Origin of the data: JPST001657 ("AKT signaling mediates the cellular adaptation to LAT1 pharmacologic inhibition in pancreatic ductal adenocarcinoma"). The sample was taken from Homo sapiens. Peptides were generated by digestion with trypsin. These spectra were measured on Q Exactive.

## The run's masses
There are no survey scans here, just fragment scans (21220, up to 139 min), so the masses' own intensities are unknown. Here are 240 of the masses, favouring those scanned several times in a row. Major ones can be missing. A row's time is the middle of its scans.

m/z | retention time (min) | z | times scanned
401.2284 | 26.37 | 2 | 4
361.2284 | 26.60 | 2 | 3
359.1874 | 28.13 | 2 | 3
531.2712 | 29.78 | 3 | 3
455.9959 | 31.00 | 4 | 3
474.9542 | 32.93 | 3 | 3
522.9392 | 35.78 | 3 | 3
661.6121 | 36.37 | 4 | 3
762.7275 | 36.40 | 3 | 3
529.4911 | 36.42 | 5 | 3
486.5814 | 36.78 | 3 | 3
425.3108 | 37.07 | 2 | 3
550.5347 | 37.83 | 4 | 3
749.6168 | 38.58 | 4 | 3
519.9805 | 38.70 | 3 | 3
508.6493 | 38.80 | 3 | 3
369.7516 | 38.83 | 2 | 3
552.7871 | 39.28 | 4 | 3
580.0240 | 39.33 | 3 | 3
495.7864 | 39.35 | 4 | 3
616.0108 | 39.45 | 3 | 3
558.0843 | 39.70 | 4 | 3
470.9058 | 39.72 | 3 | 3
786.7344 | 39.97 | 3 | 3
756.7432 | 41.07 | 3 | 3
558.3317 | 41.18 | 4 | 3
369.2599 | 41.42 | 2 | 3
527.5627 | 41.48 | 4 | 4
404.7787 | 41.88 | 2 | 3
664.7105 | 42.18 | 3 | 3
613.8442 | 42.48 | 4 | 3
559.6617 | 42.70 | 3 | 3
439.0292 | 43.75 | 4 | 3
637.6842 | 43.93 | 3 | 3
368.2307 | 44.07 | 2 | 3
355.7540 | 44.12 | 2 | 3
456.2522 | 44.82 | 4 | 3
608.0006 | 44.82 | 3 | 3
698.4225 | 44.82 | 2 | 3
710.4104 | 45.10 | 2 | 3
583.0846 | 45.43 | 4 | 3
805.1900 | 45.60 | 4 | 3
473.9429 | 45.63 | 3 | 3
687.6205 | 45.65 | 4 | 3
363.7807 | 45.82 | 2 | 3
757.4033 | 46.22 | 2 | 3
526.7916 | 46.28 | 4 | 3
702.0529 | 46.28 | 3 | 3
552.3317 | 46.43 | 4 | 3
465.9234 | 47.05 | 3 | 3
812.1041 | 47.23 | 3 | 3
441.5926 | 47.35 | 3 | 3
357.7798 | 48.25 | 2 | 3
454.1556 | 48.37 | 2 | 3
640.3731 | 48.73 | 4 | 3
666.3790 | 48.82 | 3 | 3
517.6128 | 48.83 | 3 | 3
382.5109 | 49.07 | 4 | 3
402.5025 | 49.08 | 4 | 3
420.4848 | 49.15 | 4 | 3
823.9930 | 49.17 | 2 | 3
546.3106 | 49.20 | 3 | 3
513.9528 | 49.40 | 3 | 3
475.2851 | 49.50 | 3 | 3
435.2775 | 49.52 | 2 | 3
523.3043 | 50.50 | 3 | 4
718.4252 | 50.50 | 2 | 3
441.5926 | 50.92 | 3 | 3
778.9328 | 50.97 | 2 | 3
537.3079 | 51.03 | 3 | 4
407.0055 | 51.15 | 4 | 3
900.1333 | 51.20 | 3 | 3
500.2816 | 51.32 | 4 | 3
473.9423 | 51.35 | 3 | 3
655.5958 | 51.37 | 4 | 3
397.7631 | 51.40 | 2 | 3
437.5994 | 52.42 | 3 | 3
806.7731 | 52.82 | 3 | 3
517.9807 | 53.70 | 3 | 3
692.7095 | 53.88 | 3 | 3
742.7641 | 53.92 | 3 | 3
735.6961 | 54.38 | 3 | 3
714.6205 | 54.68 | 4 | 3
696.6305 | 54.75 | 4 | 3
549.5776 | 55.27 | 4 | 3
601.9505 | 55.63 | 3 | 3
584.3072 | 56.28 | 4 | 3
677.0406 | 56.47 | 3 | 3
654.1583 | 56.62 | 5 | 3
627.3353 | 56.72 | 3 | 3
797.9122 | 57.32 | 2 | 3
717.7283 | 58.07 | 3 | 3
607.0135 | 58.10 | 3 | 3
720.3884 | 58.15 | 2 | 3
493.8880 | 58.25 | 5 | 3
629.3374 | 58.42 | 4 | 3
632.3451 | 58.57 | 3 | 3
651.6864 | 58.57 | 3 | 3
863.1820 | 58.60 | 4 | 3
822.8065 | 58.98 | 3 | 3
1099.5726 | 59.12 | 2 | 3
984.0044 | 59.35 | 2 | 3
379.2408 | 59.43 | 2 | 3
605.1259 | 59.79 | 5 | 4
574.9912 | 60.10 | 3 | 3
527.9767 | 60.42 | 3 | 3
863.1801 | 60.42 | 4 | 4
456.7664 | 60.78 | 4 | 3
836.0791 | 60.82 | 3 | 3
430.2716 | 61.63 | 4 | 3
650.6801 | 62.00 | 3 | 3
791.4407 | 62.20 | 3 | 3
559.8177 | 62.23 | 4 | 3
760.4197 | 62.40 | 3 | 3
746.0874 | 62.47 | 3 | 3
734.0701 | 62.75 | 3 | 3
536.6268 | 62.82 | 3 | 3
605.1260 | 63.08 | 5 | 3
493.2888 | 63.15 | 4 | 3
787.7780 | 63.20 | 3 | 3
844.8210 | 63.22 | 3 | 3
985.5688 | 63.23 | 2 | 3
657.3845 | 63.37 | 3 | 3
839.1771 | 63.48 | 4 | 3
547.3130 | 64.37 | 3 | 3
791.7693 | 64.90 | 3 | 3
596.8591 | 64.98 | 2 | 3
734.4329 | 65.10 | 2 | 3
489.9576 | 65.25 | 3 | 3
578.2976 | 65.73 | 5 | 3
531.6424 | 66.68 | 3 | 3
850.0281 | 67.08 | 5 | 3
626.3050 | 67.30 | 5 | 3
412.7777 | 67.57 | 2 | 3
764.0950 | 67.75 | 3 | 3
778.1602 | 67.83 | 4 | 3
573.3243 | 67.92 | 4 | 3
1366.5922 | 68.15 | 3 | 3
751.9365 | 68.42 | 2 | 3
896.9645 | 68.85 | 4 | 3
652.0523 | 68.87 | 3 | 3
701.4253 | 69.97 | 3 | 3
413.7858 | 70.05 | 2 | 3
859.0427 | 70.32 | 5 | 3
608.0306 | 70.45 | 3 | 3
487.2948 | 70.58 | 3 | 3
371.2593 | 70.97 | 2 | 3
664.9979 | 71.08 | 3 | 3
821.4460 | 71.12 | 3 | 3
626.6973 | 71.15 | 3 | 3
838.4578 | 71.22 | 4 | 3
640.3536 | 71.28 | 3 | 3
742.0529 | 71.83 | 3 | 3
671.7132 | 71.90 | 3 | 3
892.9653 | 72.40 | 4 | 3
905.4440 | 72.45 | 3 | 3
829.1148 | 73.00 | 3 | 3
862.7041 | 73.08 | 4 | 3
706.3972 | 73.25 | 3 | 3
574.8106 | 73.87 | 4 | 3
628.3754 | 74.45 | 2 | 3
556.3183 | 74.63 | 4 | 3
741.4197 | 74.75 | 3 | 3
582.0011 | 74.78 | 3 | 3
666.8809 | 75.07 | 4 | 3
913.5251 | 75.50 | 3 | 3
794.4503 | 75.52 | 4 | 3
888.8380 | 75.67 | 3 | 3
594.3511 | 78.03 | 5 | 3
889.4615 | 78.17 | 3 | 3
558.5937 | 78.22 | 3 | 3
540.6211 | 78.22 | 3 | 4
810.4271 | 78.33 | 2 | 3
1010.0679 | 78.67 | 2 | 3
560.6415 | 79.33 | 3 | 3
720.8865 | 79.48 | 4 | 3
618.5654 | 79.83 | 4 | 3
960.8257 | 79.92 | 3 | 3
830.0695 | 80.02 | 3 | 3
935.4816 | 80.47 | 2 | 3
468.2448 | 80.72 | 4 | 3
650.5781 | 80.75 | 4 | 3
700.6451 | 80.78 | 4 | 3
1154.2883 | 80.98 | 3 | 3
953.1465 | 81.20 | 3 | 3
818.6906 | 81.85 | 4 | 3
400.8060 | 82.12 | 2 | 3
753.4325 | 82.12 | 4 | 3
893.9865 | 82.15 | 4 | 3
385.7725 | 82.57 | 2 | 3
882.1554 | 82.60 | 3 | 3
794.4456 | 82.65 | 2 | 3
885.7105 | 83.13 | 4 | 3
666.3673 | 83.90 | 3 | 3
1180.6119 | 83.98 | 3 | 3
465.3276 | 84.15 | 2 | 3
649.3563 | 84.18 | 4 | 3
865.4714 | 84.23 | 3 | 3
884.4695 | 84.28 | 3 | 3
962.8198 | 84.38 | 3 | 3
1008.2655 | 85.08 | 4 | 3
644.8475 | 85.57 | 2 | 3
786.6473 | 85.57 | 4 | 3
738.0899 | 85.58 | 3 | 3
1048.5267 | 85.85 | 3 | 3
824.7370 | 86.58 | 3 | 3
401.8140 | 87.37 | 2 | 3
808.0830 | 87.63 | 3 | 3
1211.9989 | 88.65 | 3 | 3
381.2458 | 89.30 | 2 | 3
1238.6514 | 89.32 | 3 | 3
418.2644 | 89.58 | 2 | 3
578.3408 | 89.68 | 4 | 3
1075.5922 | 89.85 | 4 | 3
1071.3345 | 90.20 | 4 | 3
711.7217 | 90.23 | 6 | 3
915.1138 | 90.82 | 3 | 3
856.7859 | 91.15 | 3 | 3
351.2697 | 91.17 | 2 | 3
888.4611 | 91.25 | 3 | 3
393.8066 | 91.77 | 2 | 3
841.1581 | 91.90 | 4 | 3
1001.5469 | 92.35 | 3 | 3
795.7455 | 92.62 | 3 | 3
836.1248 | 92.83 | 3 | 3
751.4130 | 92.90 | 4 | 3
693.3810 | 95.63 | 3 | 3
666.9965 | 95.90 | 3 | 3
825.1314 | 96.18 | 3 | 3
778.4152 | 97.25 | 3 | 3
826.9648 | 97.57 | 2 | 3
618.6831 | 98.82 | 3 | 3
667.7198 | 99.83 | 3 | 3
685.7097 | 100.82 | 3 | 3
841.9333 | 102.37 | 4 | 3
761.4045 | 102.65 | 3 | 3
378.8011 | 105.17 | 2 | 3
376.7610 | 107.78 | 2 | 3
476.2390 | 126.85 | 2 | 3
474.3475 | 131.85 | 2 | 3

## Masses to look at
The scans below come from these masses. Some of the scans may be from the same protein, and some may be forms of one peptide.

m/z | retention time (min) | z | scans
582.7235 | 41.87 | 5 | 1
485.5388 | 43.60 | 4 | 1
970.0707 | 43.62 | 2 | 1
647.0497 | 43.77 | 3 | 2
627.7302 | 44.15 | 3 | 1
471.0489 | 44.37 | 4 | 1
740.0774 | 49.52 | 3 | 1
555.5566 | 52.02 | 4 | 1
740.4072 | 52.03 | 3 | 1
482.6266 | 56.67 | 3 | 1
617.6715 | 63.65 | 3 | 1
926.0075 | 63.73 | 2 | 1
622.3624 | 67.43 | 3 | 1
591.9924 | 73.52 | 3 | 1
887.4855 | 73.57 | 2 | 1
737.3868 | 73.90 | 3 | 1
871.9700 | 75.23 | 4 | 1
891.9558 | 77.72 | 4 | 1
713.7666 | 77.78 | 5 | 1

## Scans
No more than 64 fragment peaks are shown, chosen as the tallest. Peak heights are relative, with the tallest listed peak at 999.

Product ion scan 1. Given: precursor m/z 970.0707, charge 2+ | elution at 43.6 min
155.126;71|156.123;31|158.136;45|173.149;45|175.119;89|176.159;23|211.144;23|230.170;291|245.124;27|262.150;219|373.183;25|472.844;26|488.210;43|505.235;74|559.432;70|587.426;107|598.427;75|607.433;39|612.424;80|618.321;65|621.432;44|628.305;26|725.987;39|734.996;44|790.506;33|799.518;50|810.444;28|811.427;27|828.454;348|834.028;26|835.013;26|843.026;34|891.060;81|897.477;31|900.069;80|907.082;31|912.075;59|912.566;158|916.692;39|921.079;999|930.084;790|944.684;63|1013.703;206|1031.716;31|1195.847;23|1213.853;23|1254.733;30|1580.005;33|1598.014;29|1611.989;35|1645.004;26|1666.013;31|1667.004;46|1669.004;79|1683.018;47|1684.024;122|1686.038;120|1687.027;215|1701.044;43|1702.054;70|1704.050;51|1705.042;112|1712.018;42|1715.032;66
Marked peaks: 175.119 -> y1+ | 211.144 -> int PI | 230.170 -> tag ion | 245.124 -> y2-NH3+ | 262.150 -> y2+ | 373.183 -> y3-H2O+ | 488.210 -> y4-NH3+ | 505.235 -> y4+ | 559.432 -> a1+ | 587.426 -> b1+ | 612.424 -> b5-H3PO4++ | 618.321 -> y5+ | 725.987 -> b7-H3PO4++ | 790.506 -> b8-H3PO4++ | 810.444 -> y7-H2O+ | 811.427 -> y7-NH3+ | 828.454 -> y7+ | 834.028 -> b9-H3PO4++ | 897.477 -> y8-H3PO4+ | 916.692 -> a2+ | 921.079 -> prec-H3PO4++ | 944.684 -> b2+ | 1013.703 -> b3-H3PO4+ | 1254.733 -> y9-H3PO4+ | 1580.005 -> b8-H3PO4+
Interpretation: (tmt)-K(tmt)K(tmt)S(ph)PIINESR (confidence 99%)
Source protein: Serine/threonine-protein kinase PRP4 homolog (PRP4K, Q13523)

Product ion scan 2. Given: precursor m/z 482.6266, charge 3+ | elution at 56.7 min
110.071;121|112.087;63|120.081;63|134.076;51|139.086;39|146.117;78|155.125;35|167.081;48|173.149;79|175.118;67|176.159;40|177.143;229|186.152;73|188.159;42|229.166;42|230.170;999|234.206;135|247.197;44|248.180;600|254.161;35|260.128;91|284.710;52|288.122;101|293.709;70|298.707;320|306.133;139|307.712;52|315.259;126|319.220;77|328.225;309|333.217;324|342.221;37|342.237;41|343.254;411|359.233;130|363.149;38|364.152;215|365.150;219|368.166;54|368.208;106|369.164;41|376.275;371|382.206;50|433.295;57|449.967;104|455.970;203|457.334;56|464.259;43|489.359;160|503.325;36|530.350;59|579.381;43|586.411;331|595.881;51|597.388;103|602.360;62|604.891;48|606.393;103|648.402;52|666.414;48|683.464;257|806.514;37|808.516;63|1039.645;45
Marked peaks: 112.087 -> imm. R-NH3 | 230.170 -> tag ion | 293.709 -> y3++ | 298.707 -> b3++ | 315.259 -> a1+ | 333.217 -> b4-H3PO4++ | 342.237 -> y4++ | 343.254 -> b1+ | 376.275 -> y1+ | 382.206 -> b4++ | 449.967 -> prec-H3PO4+++ | 489.359 -> y2+ | 503.325 -> y7-H3PO4++ | 579.381 -> b3-NH3+ | 586.411 -> y3+ | 683.464 -> y4+
Interpretation: (tmt)-LPRS(ph)PPLK(tmt) (confidence 99%)
Source protein: RecQ-mediated genome instability protein 2 (RMI2, Q96E14)

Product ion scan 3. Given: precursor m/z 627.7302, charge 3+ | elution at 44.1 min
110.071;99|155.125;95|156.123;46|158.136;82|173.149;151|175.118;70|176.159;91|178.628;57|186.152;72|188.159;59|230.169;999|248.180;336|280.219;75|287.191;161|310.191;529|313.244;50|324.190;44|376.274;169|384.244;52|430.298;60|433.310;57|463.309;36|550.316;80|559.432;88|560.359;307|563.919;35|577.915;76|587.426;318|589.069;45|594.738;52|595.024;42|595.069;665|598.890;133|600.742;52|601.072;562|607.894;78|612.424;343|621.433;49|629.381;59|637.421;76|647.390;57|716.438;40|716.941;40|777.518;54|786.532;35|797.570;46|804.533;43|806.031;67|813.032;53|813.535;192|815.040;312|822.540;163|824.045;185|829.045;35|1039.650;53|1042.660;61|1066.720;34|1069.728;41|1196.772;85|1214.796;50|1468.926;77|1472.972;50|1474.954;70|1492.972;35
Marked peaks: 230.169 -> tag ion | 376.274 -> y1+ | 463.309 -> y2+ | 559.432 -> a1+ | 560.359 -> y3+ | 577.915 -> b4++ | 587.426 -> b1+ | 595.069 -> prec-H3PO4+++ | 598.890 -> y7-H3PO4++ | 612.424 -> b5-H3PO4++ | 629.381 -> y4-H3PO4+ | 797.570 -> b3+ | 1196.772 -> y7-H3PO4+
Interpretation: (tmt)-K(tmt)PIK(tmt)S(ph)PSK(tmt) (confidence 99%)
Source protein: Serine/threonine-protein kinase PRP4 homolog (PRP4K, Q13523)

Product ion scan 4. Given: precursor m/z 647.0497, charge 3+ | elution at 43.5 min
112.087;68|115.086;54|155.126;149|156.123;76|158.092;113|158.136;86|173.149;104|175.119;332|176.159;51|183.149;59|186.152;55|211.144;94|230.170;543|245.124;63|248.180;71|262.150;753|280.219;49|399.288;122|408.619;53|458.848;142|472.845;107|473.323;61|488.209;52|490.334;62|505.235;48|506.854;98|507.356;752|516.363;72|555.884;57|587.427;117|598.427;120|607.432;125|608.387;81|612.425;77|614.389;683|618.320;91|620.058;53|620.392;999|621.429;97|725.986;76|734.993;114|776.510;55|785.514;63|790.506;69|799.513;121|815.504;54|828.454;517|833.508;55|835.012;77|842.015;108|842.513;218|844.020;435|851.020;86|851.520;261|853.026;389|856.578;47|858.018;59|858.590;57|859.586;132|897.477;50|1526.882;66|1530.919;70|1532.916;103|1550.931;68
The same neutral mass as scan 1, at another charge and at about the same time. Shared peaks include scan 1's b1+, y1+, y2+, y4+, y5+ and y7+.
Marked peaks: 112.087 -> imm. R-NH3 | 158.092 -> y1-NH3+ | 175.119 -> y1+ | 230.170 -> tag ion | 245.124 -> y2-NH3+ | 262.150 -> y2+ | 472.845 -> b2++ | 488.209 -> y4-NH3+ | 505.235 -> y4+ | 507.356 -> b3-H3PO4++ | 555.884 -> b4-H3PO4++ | 587.427 -> b1+ | 612.425 -> b5-H3PO4++ | 614.389 -> prec-H3PO4+++ | 618.320 -> y5+ | 725.986 -> b7-H3PO4++ | 790.506 -> b8-H3PO4++ | 828.454 -> y7+ | 897.477 -> y8-H3PO4+
Interpretation: (tmt)-K(tmt)K(tmt)S(ph)PIINESR (confidence 99%)
Source protein: Serine/threonine-protein kinase PRP4 homolog (PRP4K, Q13523)

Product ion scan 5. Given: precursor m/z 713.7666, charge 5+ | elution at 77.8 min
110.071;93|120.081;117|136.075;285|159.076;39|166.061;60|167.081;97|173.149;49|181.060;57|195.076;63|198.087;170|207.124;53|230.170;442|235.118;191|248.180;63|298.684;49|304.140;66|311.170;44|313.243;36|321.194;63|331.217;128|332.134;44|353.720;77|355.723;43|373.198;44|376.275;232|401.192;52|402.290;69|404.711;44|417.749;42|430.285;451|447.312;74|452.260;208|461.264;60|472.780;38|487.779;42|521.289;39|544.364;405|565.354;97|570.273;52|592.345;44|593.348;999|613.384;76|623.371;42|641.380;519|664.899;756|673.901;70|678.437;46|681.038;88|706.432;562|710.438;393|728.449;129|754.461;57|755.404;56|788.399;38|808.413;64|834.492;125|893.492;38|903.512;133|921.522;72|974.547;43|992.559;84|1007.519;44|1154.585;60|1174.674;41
Marked peaks: 110.071 -> imm. H | 120.081 -> imm. F | 136.075 -> imm. Y | 159.076 -> int SA | 207.124 -> int PH-CO | 230.170 -> tag ion | 235.118 -> int PH | 331.217 -> b1+ | 355.723 -> y5-H3PO4++ | 376.275 -> y1+ | 402.290 -> a2+ | 404.711 -> y5++ | 430.285 -> b2+ | 447.312 -> y2+ | 472.780 -> y7-H3PO4++ | 544.364 -> y3+ | 565.354 -> a3+ | 593.348 -> b3+ | 613.384 -> y4-H3PO4+ | 678.437 -> a4+ | 706.432 -> b4+ | 710.438 -> y5-H3PO4+ | 808.413 -> y5+ | 834.492 -> b5+ | 903.512 -> b6-H2O+ | 921.522 -> b6+ | 974.547 -> b7-H2O+ | 992.559 -> b7+ | 1174.674 -> b9-H2O+
Interpretation: (tmt)-TVYLQSALSSSTSAEK(tmt)FPS(ph)PHPS(ph)PAK(tmt) (confidence 45%); else (tmt)-TVYLQSALS(ph)SSTSAEK(tmt)FPSPHPS(ph)PAK(tmt) (confidence 20%); else (tmt)-TVYLQSALSSS(ph)TSAEK(tmt)FPSPHPS(ph)PAK(tmt) (confidence 10%); else (tmt)-TVYLQSALSS(ph)STSAEK(tmt)FPSPHPS(ph)PAK(tmt) (confidence 10%)
Source protein: Etoposide-induced protein 2.4 homolog (EI24, O14681)

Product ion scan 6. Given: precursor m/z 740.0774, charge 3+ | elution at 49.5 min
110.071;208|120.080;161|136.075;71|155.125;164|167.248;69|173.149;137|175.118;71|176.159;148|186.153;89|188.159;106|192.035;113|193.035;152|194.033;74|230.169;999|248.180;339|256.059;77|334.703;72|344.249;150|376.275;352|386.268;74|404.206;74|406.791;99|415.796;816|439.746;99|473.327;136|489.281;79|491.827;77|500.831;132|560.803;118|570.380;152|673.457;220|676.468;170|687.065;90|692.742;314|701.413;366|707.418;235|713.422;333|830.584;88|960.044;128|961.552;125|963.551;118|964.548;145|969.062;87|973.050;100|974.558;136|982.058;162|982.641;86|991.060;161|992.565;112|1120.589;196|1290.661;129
Marked peaks: 120.080 -> imm. F | 230.169 -> tag ion | 376.275 -> y1+ | 386.268 -> b1+ | 415.796 -> y3++ | 500.831 -> y5-H3PO4++ | 560.803 -> b8++ | 707.418 -> prec-H3PO4+++ | 830.584 -> y3+ | 1120.589 -> b8+ | 1290.661 -> b10-H3PO4+
Interpretation: (tmt)-RGLNSSFETS(ph)PK(tmt)K(tmt) (confidence 30%)
Source protein: Serine/threonine-protein kinase VRK3 (VRK3, Q8IV63), if the peptide is right

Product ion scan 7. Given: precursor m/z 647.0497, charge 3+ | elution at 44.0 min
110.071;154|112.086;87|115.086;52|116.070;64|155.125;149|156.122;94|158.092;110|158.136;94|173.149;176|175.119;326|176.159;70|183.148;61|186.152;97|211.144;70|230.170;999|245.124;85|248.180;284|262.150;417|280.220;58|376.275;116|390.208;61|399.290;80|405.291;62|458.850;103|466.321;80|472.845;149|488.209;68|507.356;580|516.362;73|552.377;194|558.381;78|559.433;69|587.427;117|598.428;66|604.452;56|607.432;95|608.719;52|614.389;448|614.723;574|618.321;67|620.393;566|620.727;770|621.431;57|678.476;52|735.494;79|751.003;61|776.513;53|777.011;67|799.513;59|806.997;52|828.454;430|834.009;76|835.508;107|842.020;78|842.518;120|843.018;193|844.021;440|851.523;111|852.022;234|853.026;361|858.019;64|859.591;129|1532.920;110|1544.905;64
The same precursor as scan 4. Recurring here: scan 4's b1+, b2++, y1+, y2+, y5+ and y7+.
Marked peaks: 112.086 -> imm. R-NH3 | 158.092 -> y1-NH3+ | 175.119 -> y1+ | 230.170 -> tag ion | 245.124 -> y2-NH3+ | 262.150 -> y2+ | 472.845 -> b2++ | 488.209 -> y4-NH3+ | 507.356 -> b3-H3PO4++ | 559.433 -> a1+ | 587.427 -> b1+ | 614.389 -> prec-H3PO4+++ | 614.723 -> prec-H3PO4+++ iso1 | 618.321 -> y5+ | 828.454 -> y7+
Interpretation: (tmt)-K(tmt)K(tmt)S(ph)PIINESR (confidence 99%)
Source protein: Serine/threonine-protein kinase PRP4 homolog (PRP4K, Q13523)

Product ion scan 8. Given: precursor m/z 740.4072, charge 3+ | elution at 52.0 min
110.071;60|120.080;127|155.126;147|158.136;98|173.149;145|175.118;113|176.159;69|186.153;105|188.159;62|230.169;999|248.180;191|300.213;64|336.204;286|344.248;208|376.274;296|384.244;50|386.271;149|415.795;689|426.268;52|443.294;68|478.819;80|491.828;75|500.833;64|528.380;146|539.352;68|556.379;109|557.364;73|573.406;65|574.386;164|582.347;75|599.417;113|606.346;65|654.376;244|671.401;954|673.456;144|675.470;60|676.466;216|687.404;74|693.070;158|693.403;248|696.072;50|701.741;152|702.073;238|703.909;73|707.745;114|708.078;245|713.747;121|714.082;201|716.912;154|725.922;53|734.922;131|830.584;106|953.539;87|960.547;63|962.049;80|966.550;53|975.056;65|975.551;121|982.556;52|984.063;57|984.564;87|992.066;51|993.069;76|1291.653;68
Marked peaks: 120.080 -> imm. F | 230.169 -> tag ion | 336.204 -> b4++ | 376.274 -> y1+ | 386.271 -> b1+ | 415.795 -> y3++ | 426.268 -> b2-NH3+ | 443.294 -> b2+ | 500.833 -> y5-H3PO4++ | 528.380 -> a3+ | 539.352 -> b3-NH3+ | 556.379 -> b3+ | 654.376 -> b4-NH3+ | 671.401 -> b4+ | 707.745 -> prec-H3PO4+++ | 708.078 -> prec-H3PO4+++ iso1 | 725.922 -> y9-H3PO4++ | 830.584 -> y3+ | 1291.653 -> b10-H3PO4+
Interpretation: (tmt)-RGLN(deam)SSFET(ph)SPK(tmt)K(tmt) (confidence 55%)
Source protein: Serine/threonine-protein kinase VRK3 (VRK3, Q8IV63), if the peptide is right

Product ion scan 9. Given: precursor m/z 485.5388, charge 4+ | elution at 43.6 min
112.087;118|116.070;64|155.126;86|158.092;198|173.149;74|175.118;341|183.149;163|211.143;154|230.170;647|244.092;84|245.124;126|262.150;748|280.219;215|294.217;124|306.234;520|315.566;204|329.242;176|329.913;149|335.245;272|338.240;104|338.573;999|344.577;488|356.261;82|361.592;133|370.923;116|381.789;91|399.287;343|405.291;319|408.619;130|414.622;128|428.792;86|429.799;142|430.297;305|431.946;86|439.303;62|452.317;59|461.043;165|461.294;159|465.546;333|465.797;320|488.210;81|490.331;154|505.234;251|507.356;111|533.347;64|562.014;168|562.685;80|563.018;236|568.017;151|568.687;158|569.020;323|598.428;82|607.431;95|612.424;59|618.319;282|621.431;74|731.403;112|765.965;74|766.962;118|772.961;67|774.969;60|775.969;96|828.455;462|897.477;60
The same neutral mass as scan 1, at another charge and at about the same time. The peaks in common include that scan's y1+, y2+, y4+, y5+ and y7+.
Marked peaks: 112.087 -> imm. R-NH3 | 158.092 -> y1-NH3+ | 175.118 -> y1+ | 230.170 -> tag ion | 245.124 -> y2-NH3+ | 262.150 -> y2+ | 294.217 -> b1++ | 315.566 -> b2+++ | 461.043 -> prec-H3PO4++++ | 461.294 -> prec-H3PO4++++ iso1 | 488.210 -> y4-NH3+ | 505.234 -> y4+ | 507.356 -> b3-H3PO4++ | 612.424 -> b5-H3PO4++ | 618.319 -> y5+ | 731.403 -> y6+ | 765.965 -> b7-H2O++ | 774.969 -> b7++ | 828.455 -> y7+ | 897.477 -> y8-H3PO4+
Interpretation: (tmt)-K(tmt)K(tmt)S(ph)PIINESR (confidence 99%)
Source protein: Serine/threonine-protein kinase PRP4 homolog (PRP4K, Q13523)

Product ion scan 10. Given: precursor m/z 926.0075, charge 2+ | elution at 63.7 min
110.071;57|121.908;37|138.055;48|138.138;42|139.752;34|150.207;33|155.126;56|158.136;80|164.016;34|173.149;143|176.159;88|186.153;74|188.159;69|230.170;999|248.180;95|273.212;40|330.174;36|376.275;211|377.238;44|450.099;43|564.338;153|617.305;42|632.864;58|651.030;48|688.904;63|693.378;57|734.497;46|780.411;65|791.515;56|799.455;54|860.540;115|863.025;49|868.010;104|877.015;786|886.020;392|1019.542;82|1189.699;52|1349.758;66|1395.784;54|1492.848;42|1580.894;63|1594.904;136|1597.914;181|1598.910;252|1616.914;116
Marked peaks: 230.170 -> tag ion | 376.275 -> y1+ | 377.238 -> b1+ | 564.338 -> y3+ | 688.904 -> y9-H3PO4++ | 693.378 -> y4+ | 734.497 -> b2+ | 780.411 -> y5+ | 791.515 -> b3+ | 860.540 -> b4-H3PO4+ | 877.015 -> prec-H3PO4++ | 1019.542 -> y8-H3PO4+ | 1189.699 -> b7-H3PO4+
Interpretation: (tmt)-FK(tmt)GS(ph)LSEGMK(tmt) (confidence 98%)
Source protein: Serine/threonine-protein kinase PRP4 homolog (PRP4K, Q13523)

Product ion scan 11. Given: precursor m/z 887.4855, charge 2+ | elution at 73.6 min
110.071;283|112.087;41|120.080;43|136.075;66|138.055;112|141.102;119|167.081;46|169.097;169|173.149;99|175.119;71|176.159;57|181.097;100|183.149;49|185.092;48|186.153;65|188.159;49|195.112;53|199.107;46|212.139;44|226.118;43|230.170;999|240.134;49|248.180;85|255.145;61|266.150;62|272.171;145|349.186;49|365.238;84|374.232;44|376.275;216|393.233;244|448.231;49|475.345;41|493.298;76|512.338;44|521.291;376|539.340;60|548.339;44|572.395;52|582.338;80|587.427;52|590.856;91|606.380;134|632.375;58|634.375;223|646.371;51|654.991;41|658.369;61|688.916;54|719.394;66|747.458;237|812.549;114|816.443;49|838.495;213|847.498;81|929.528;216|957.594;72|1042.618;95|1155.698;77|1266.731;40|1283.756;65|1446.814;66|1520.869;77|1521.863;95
Marked peaks: 110.071 -> imm. H | 112.087 -> imm. R-NH3 | 136.075 -> imm. Y | 175.119 -> y1+ | 230.170 -> tag ion | 255.145 -> y2-NH3+ | 272.171 -> y2+ | 365.238 -> a1+ | 393.233 -> b1+ | 493.298 -> a2+ | 521.291 -> b2+ | 582.338 -> y5-H3PO4+ | 606.380 -> a3+ | 634.375 -> b3+ | 646.371 -> b9-H3PO4++ | 719.394 -> y6-H3PO4+ | 747.458 -> b4+ | 838.495 -> prec-H3PO4++ | 929.528 -> y8-H3PO4+ | 957.594 -> b6+ | 1042.618 -> y9-H3PO4+ | 1155.698 -> y10-H3PO4+ | 1283.756 -> y11-H3PO4+
Interpretation: (tmt)-YQILPLHS(ph)QIPR (confidence 99%)
Source protein: ATP-dependent RNA helicase A (DHX9, Q08211)

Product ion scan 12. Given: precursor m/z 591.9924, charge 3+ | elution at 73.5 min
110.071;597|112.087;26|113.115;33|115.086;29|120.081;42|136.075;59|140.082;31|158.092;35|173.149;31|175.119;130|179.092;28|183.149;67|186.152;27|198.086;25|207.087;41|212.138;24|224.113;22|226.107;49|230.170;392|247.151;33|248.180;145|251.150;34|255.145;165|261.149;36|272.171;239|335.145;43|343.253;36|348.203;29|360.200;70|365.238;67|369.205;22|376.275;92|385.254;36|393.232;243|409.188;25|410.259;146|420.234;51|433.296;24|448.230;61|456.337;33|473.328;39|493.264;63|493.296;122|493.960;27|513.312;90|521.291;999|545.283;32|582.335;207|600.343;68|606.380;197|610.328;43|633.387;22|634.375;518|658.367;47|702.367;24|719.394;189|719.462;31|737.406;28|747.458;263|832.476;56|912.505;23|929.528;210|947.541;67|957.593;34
Same neutral mass as scan 11, at another charge and at about the same time. Shared peaks include scan 11's b1+, b2+, b3+, b4+, b6+, y1+ and y2+.
Marked peaks: 110.071 -> imm. H | 112.087 -> imm. R-NH3 | 136.075 -> imm. Y | 158.092 -> y1-NH3+ | 175.119 -> y1+ | 230.170 -> tag ion | 251.150 -> int LH | 255.145 -> y2-NH3+ | 272.171 -> y2+ | 348.203 -> int PLH | 360.200 -> y6-H3PO4++ | 365.238 -> a1+ | 385.254 -> y3+ | 393.232 -> b1+ | 409.188 -> y6++ | 493.296 -> a2+ | 513.312 -> y4+ | 521.291 -> b2+ | 582.335 -> y5-H3PO4+ | 606.380 -> a3+ | 634.375 -> b3+ | 719.394 -> y6-H3PO4+ | 719.462 -> a4+ | 747.458 -> b4+ | 832.476 -> y7-H3PO4+ | 929.528 -> y8-H3PO4+ | 957.593 -> b6+
Interpretation: (tmt)-YQILPLHS(ph)QIPR (confidence 99%)
Source protein: ATP-dependent RNA helicase A (DHX9, Q08211)

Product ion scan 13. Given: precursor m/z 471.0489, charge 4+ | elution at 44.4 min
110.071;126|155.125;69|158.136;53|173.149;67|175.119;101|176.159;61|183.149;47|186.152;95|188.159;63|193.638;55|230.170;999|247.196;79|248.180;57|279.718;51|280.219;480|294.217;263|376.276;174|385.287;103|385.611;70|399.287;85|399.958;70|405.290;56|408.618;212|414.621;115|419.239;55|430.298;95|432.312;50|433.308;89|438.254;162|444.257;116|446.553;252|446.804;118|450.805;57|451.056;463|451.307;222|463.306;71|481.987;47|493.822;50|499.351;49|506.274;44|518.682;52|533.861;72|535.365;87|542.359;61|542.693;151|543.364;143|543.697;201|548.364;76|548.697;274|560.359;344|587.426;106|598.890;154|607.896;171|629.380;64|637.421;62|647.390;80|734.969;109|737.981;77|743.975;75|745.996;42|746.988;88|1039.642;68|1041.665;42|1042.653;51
The same neutral mass as scan 3, in a different charge state and at about the same time. Shared peaks include that scan's b1+, y1+, y2+ and y3+.
Marked peaks: 230.170 -> tag ion | 294.217 -> b1++ | 376.276 -> y1+ | 385.611 -> b4+++ | 399.287 -> b3++ | 446.553 -> prec-H3PO4++++ | 446.804 -> prec-H3PO4++++ iso1 | 463.306 -> y2+ | 493.822 -> y5-H3PO4++ | 560.359 -> y3+ | 587.426 -> b1+ | 598.890 -> y7-H3PO4++ | 629.380 -> y4-H3PO4+
Interpretation: (tmt)-K(tmt)PIK(tmt)S(ph)PSK(tmt) (confidence 99%)
Source protein: Serine/threonine-protein kinase PRP4 homolog (PRP4K, Q13523)

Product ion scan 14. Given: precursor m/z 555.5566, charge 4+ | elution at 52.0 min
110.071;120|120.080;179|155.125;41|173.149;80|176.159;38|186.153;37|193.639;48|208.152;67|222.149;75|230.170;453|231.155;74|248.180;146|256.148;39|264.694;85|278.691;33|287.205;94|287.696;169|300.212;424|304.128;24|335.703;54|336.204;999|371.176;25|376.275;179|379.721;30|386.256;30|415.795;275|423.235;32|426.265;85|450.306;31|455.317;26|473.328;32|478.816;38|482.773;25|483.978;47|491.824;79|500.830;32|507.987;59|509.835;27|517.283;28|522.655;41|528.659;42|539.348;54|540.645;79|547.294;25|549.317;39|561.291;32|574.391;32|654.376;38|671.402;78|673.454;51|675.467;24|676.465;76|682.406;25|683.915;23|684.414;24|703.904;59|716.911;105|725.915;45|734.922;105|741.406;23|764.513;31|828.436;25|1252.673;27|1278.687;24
Marked peaks: 120.080 -> imm. F | 193.639 -> b1++ | 222.149 -> b2++ | 230.170 -> tag ion | 278.691 -> b3++ | 336.204 -> b4++ | 376.275 -> y1+ | 415.795 -> y3++ | 426.265 -> b2-NH3+ | 450.306 -> y4-H2O++ | 455.317 -> int PK(tmt) | 500.830 -> y5-H2O++ | 509.835 -> y5++ | 539.348 -> b3-NH3+ | 654.376 -> b4-NH3+ | 671.402 -> b4+ | 682.406 -> y8-H2O++ | 725.915 -> y9-H3PO4++
Interpretation: (tmt)-RGLN(deam)S(ph)SFETSPK(tmt)K(tmt) (confidence 60%)
Source protein: Serine/threonine-protein kinase VRK3 (VRK3, Q8IV63), if the peptide is right

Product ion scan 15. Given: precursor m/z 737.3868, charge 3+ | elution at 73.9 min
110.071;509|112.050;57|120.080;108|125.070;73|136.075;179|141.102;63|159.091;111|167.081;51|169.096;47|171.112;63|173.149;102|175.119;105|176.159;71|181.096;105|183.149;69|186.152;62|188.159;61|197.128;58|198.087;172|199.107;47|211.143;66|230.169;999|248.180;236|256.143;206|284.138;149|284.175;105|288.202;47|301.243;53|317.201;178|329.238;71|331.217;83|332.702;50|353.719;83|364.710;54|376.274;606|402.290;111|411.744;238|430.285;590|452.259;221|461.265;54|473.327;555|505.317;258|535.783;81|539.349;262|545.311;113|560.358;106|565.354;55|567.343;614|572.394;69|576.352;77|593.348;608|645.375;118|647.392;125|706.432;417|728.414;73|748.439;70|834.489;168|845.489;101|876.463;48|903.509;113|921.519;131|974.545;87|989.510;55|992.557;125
Marked peaks: 136.075 -> imm. Y | 230.169 -> tag ion | 331.217 -> b1+ | 376.274 -> y1+ | 402.290 -> a2+ | 430.285 -> b2+ | 505.317 -> y2+ | 565.354 -> a3+ | 576.352 -> y3+ | 593.348 -> b3+ | 645.375 -> y4-H3PO4+ | 706.432 -> b4+ | 834.489 -> b5+ | 903.509 -> b6-H2O+ | 921.519 -> b6+ | 974.545 -> b7-H2O+ | 992.557 -> b7+
Interpretation: (tmt)-TVYLQSALSSSTS(ph)AEK(tmt) (confidence 45%); else (tmt)-TVYLQSALS(ph)SSTSAEK(tmt) (confidence 20%); else (tmt)-TVYLQSALSSS(ph)TSAEK(tmt) (confidence 10%); else (tmt)-TVYLQSALSS(ph)STSAEK(tmt) (confidence 10%)
Source protein: Etoposide-induced protein 2.4 homolog (EI24, O14681)

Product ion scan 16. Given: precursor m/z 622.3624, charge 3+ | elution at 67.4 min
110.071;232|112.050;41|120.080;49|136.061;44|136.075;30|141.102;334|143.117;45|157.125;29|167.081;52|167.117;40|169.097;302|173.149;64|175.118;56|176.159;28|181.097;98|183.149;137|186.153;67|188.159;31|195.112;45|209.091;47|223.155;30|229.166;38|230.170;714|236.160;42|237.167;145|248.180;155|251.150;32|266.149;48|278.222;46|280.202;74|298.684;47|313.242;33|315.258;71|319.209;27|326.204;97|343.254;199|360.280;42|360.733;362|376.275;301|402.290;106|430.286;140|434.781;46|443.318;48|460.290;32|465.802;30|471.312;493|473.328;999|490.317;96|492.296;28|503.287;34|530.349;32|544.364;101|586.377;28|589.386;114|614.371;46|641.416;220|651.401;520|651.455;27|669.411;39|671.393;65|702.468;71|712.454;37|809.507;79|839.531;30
Marked peaks: 141.102 -> int PA-CO | 167.117 -> int PP-CO | 169.097 -> int PA | 195.112 -> int PP | 230.170 -> tag ion | 237.167 -> y2++ | 266.149 -> int PAP | 315.258 -> a1+ | 343.254 -> b1+ | 376.275 -> y1+ | 443.318 -> a2+ | 471.312 -> b2+ | 473.328 -> y2+ | 544.364 -> y3+ | 641.416 -> y4+ | 651.401 -> b4-H3PO4+ | 712.454 -> y5+ | 809.507 -> y6+
Interpretation: (tmt)-LQPT(ph)PPIPAPAPK(tmt) (confidence 99%)
Source protein: B-cell CLL/lymphoma 9 protein (BCL9, O00512)

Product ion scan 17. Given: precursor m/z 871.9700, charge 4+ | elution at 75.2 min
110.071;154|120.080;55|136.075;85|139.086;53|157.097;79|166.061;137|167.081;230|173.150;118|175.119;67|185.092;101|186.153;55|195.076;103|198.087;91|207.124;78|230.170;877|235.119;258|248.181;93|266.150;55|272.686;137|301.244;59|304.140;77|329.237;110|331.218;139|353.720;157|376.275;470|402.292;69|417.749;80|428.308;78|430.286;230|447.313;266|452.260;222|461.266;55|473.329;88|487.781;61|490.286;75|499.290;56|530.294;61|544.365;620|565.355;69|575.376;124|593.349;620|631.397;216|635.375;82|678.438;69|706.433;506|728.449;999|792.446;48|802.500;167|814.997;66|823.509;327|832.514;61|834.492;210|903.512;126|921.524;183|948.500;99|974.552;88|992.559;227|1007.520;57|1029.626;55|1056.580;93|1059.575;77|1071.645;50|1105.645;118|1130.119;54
Marked peaks: 110.071 -> imm. H | 120.080 -> imm. F | 136.075 -> imm. Y | 157.097 -> int PS-CO | 167.081 -> int PS-H2O | 185.092 -> int PS | 207.124 -> int PH-CO | 230.170 -> tag ion | 235.119 -> int PH | 272.686 -> y3++ | 331.218 -> b1+ | 376.275 -> y1+ | 402.292 -> a2+ | 430.286 -> b2+ | 447.313 -> y2+ | 544.365 -> y3+ | 565.355 -> a3+ | 593.349 -> b3+ | 631.397 -> y4+ | 678.438 -> a4+ | 706.433 -> b4+ | 728.449 -> y5+ | 834.492 -> b5+ | 903.512 -> b6-H2O+ | 921.524 -> b6+ | 974.552 -> b7-H2O+ | 992.559 -> b7+ | 1056.580 -> b16++ | 1105.645 -> b8+ | 1130.119 -> b17++
Interpretation: (tmt)-TVYLQSALSSSTSAEK(tmt)FPS(ph)PHPSPAK(tmt) (confidence 80%)
Source protein: Etoposide-induced protein 2.4 homolog (EI24, O14681), if the peptide is right

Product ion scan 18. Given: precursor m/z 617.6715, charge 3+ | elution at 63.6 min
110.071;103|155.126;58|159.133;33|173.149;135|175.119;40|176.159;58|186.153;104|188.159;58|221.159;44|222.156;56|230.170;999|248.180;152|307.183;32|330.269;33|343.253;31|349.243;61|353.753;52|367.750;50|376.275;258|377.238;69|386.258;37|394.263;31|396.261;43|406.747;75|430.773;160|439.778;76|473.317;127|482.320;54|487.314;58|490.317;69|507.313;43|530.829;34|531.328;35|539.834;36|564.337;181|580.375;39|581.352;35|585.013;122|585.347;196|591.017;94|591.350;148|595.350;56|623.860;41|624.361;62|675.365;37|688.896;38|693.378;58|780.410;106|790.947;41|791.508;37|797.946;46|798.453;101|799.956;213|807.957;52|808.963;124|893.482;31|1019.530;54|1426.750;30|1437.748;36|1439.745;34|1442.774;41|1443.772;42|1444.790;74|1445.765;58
The same neutral mass as scan 10, in a different charge state and at about the same time. Recurring here: scan 10's b1+, b3+, y1+, y3+, y4+ and y5+.
Marked peaks: 230.170 -> tag ion | 349.243 -> a1+ | 367.750 -> b2++ | 376.275 -> y1+ | 377.238 -> b1+ | 396.261 -> b3++ | 430.773 -> b4-H3PO4++ | 487.314 -> b5-H3PO4++ | 507.313 -> y2+ | 530.829 -> b6-H3PO4++ | 531.328 -> b6-H3PO4++ iso1 | 564.337 -> y3+ | 585.013 -> prec-H3PO4+++ | 585.347 -> prec-H3PO4+++ iso1 | 595.350 -> b7-H3PO4++ | 623.860 -> b8-H3PO4++ | 624.361 -> b8-H3PO4++ iso1 | 675.365 -> y4-H2O+ | 688.896 -> y9-H3PO4++ | 693.378 -> y4+ | 780.410 -> y5+ | 791.508 -> b3+ | 893.482 -> y6+ | 1019.530 -> y8-H3PO4+
Interpretation: (tmt)-FK(tmt)GS(ph)LSEGMK(tmt) (confidence 99%)
Source protein: Serine/threonine-protein kinase PRP4 homolog (PRP4K, Q13523)

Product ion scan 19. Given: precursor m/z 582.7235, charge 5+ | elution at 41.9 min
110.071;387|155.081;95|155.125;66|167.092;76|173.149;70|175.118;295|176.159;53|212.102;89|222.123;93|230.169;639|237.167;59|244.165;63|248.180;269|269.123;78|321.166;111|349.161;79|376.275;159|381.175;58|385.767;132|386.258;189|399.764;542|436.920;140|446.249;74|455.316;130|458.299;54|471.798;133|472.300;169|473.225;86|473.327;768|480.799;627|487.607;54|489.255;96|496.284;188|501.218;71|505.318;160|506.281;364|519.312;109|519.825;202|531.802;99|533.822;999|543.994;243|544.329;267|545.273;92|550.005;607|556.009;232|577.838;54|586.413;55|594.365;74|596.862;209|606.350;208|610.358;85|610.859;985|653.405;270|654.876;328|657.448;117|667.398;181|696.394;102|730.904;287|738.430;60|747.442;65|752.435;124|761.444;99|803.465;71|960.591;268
Marked peaks: 110.071 -> imm. H | 155.081 -> int GP | 175.118 -> y1+ | 212.102 -> int PGG | 230.169 -> tag ion | 269.123 -> int PGGG | 349.161 -> int PGGH | 399.764 -> b4++ | 436.920 -> y10+++ | 455.316 -> int PK(tmt) | 480.799 -> y6++ | 489.255 -> y4-NH3+ | 506.281 -> y4+ | 533.822 -> b8++ | 577.838 -> y8++ | 606.350 -> y9++ | 610.859 -> b10++ | 654.876 -> y10++ | 667.398 -> b11++ | 696.394 -> y11-H3PO4++ | 752.435 -> b13-H3PO4++ | 803.465 -> int PGGHPK(tmt) | 960.591 -> y6+
Interpretation: (tmt)-GGPK(tmt)PGGGPGLST(ph)PGGHPK(tmt)PPHR (confidence 95%)
Source protein: Splicing factor, proline- and glutamine-rich (SFPQ, P23246)

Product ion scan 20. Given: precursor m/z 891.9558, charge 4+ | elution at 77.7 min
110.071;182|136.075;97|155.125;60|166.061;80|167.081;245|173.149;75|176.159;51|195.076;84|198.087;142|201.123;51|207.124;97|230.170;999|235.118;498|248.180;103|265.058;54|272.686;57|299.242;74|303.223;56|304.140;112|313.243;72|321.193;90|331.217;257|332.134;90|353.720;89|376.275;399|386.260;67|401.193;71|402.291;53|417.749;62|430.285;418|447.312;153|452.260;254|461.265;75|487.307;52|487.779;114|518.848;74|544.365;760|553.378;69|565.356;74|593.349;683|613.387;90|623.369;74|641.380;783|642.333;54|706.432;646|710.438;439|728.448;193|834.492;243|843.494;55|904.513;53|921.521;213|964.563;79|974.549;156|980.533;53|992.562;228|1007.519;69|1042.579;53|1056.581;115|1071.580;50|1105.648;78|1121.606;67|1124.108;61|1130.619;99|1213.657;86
Marked peaks: 110.071 -> imm. H | 136.075 -> imm. Y | 201.123 -> int LS | 207.124 -> int PH-CO | 230.170 -> tag ion | 235.118 -> int PH | 265.058 -> int PS(ph) | 272.686 -> y3++ | 303.223 -> a1+ | 331.217 -> b1+ | 376.275 -> y1+ | 402.291 -> a2+ | 430.285 -> b2+ | 447.312 -> y2+ | 487.307 -> int EK(tmt) | 544.365 -> y3+ | 565.356 -> a3+ | 593.349 -> b3+ | 613.387 -> y4-H3PO4+ | 706.432 -> b4+ | 710.438 -> y5-H3PO4+ | 834.492 -> b5+ | 921.521 -> b6+ | 964.563 -> a7+ | 974.549 -> b7-H2O+ | 992.562 -> b7+ | 1056.581 -> b16++ | 1105.648 -> b8+ | 1121.606 -> b17-NH3++
Interpretation: (tmt)-TVYLQSALSSSTSAEK(tmt)FPS(ph)PHPS(ph)PAK(tmt) (confidence 70%)
Source protein: Etoposide-induced protein 2.4 homolog (EI24, O14681), if the peptide is right

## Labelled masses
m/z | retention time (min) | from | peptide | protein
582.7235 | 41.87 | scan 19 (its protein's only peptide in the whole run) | (tmt)-GGPK(tmt)PGGGPGLST(ph)PGGHPK(tmt)PPHR | SFPQ (rests on one peptide)
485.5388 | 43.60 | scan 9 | (tmt)-K(tmt)K(tmt)S(ph)PIINESR | PRP4K
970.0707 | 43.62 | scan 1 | (tmt)-K(tmt)K(tmt)S(ph)PIINESR | PRP4K
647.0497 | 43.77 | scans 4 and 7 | (tmt)-K(tmt)K(tmt)S(ph)PIINESR | PRP4K
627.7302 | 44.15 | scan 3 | (tmt)-K(tmt)PIK(tmt)S(ph)PSK(tmt) | PRP4K
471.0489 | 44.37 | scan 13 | (tmt)-K(tmt)PIK(tmt)S(ph)PSK(tmt) | PRP4K
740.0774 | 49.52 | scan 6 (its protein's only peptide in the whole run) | (tmt)-RGLNSSFETS(ph)PK(tmt)K(tmt) (only a guess) | VRK3, if the peptide is right (rests on one peptide)
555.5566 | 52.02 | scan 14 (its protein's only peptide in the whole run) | (tmt)-RGLN(deam)S(ph)SFETSPK(tmt)K(tmt) (uncertain) | VRK3, if the peptide is right (rests on one peptide)
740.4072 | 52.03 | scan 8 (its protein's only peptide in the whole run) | (tmt)-RGLN(deam)SSFET(ph)SPK(tmt)K(tmt) (uncertain) | VRK3, if the peptide is right (rests on one peptide)
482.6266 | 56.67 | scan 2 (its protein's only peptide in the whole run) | (tmt)-LPRS(ph)PPLK(tmt) | RMI2 (rests on one peptide)
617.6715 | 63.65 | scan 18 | (tmt)-FK(tmt)GS(ph)LSEGMK(tmt) | PRP4K
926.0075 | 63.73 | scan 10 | (tmt)-FK(tmt)GS(ph)LSEGMK(tmt) | PRP4K
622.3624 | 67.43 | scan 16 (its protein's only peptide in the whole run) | (tmt)-LQPT(ph)PPIPAPAPK(tmt) | BCL9 (rests on one peptide)
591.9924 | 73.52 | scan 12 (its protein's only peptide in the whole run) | (tmt)-YQILPLHS(ph)QIPR | DHX9 (rests on one peptide)
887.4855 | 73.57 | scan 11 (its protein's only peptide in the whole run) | (tmt)-YQILPLHS(ph)QIPR | DHX9 (rests on one peptide)
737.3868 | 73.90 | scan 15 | (tmt)-TVYLQSALSSSTS(ph)AEK(tmt) (site uncertain) | EI24
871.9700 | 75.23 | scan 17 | (tmt)-TVYLQSALSSSTSAEK(tmt)FPS(ph)PHPSPAK(tmt) (uncertain) | EI24, if the peptide is right
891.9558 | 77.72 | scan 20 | (tmt)-TVYLQSALSSSTSAEK(tmt)FPS(ph)PHPS(ph)PAK(tmt) (uncertain) | EI24, if the peptide is right
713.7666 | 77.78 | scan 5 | (tmt)-TVYLQSALSSSTSAEK(tmt)FPS(ph)PHPS(ph)PAK(tmt) (site uncertain) | EI24

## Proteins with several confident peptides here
- Scans 1, 3, 4, 7, 9, 10, 13 and 18: 3 peptides of Serine/threonine-protein kinase PRP4 homolog (PRP4K, Q13523). These scans cover residues 275-284, 324-331 and 504-513 of its 1007 residues.
- Scans 5 and 15: 2 peptides of Etoposide-induced protein 2.4 homolog (EI24, O14681). These scans cover residues 308-333 of its 340 residues. Scans 17 and 20 may belong here too.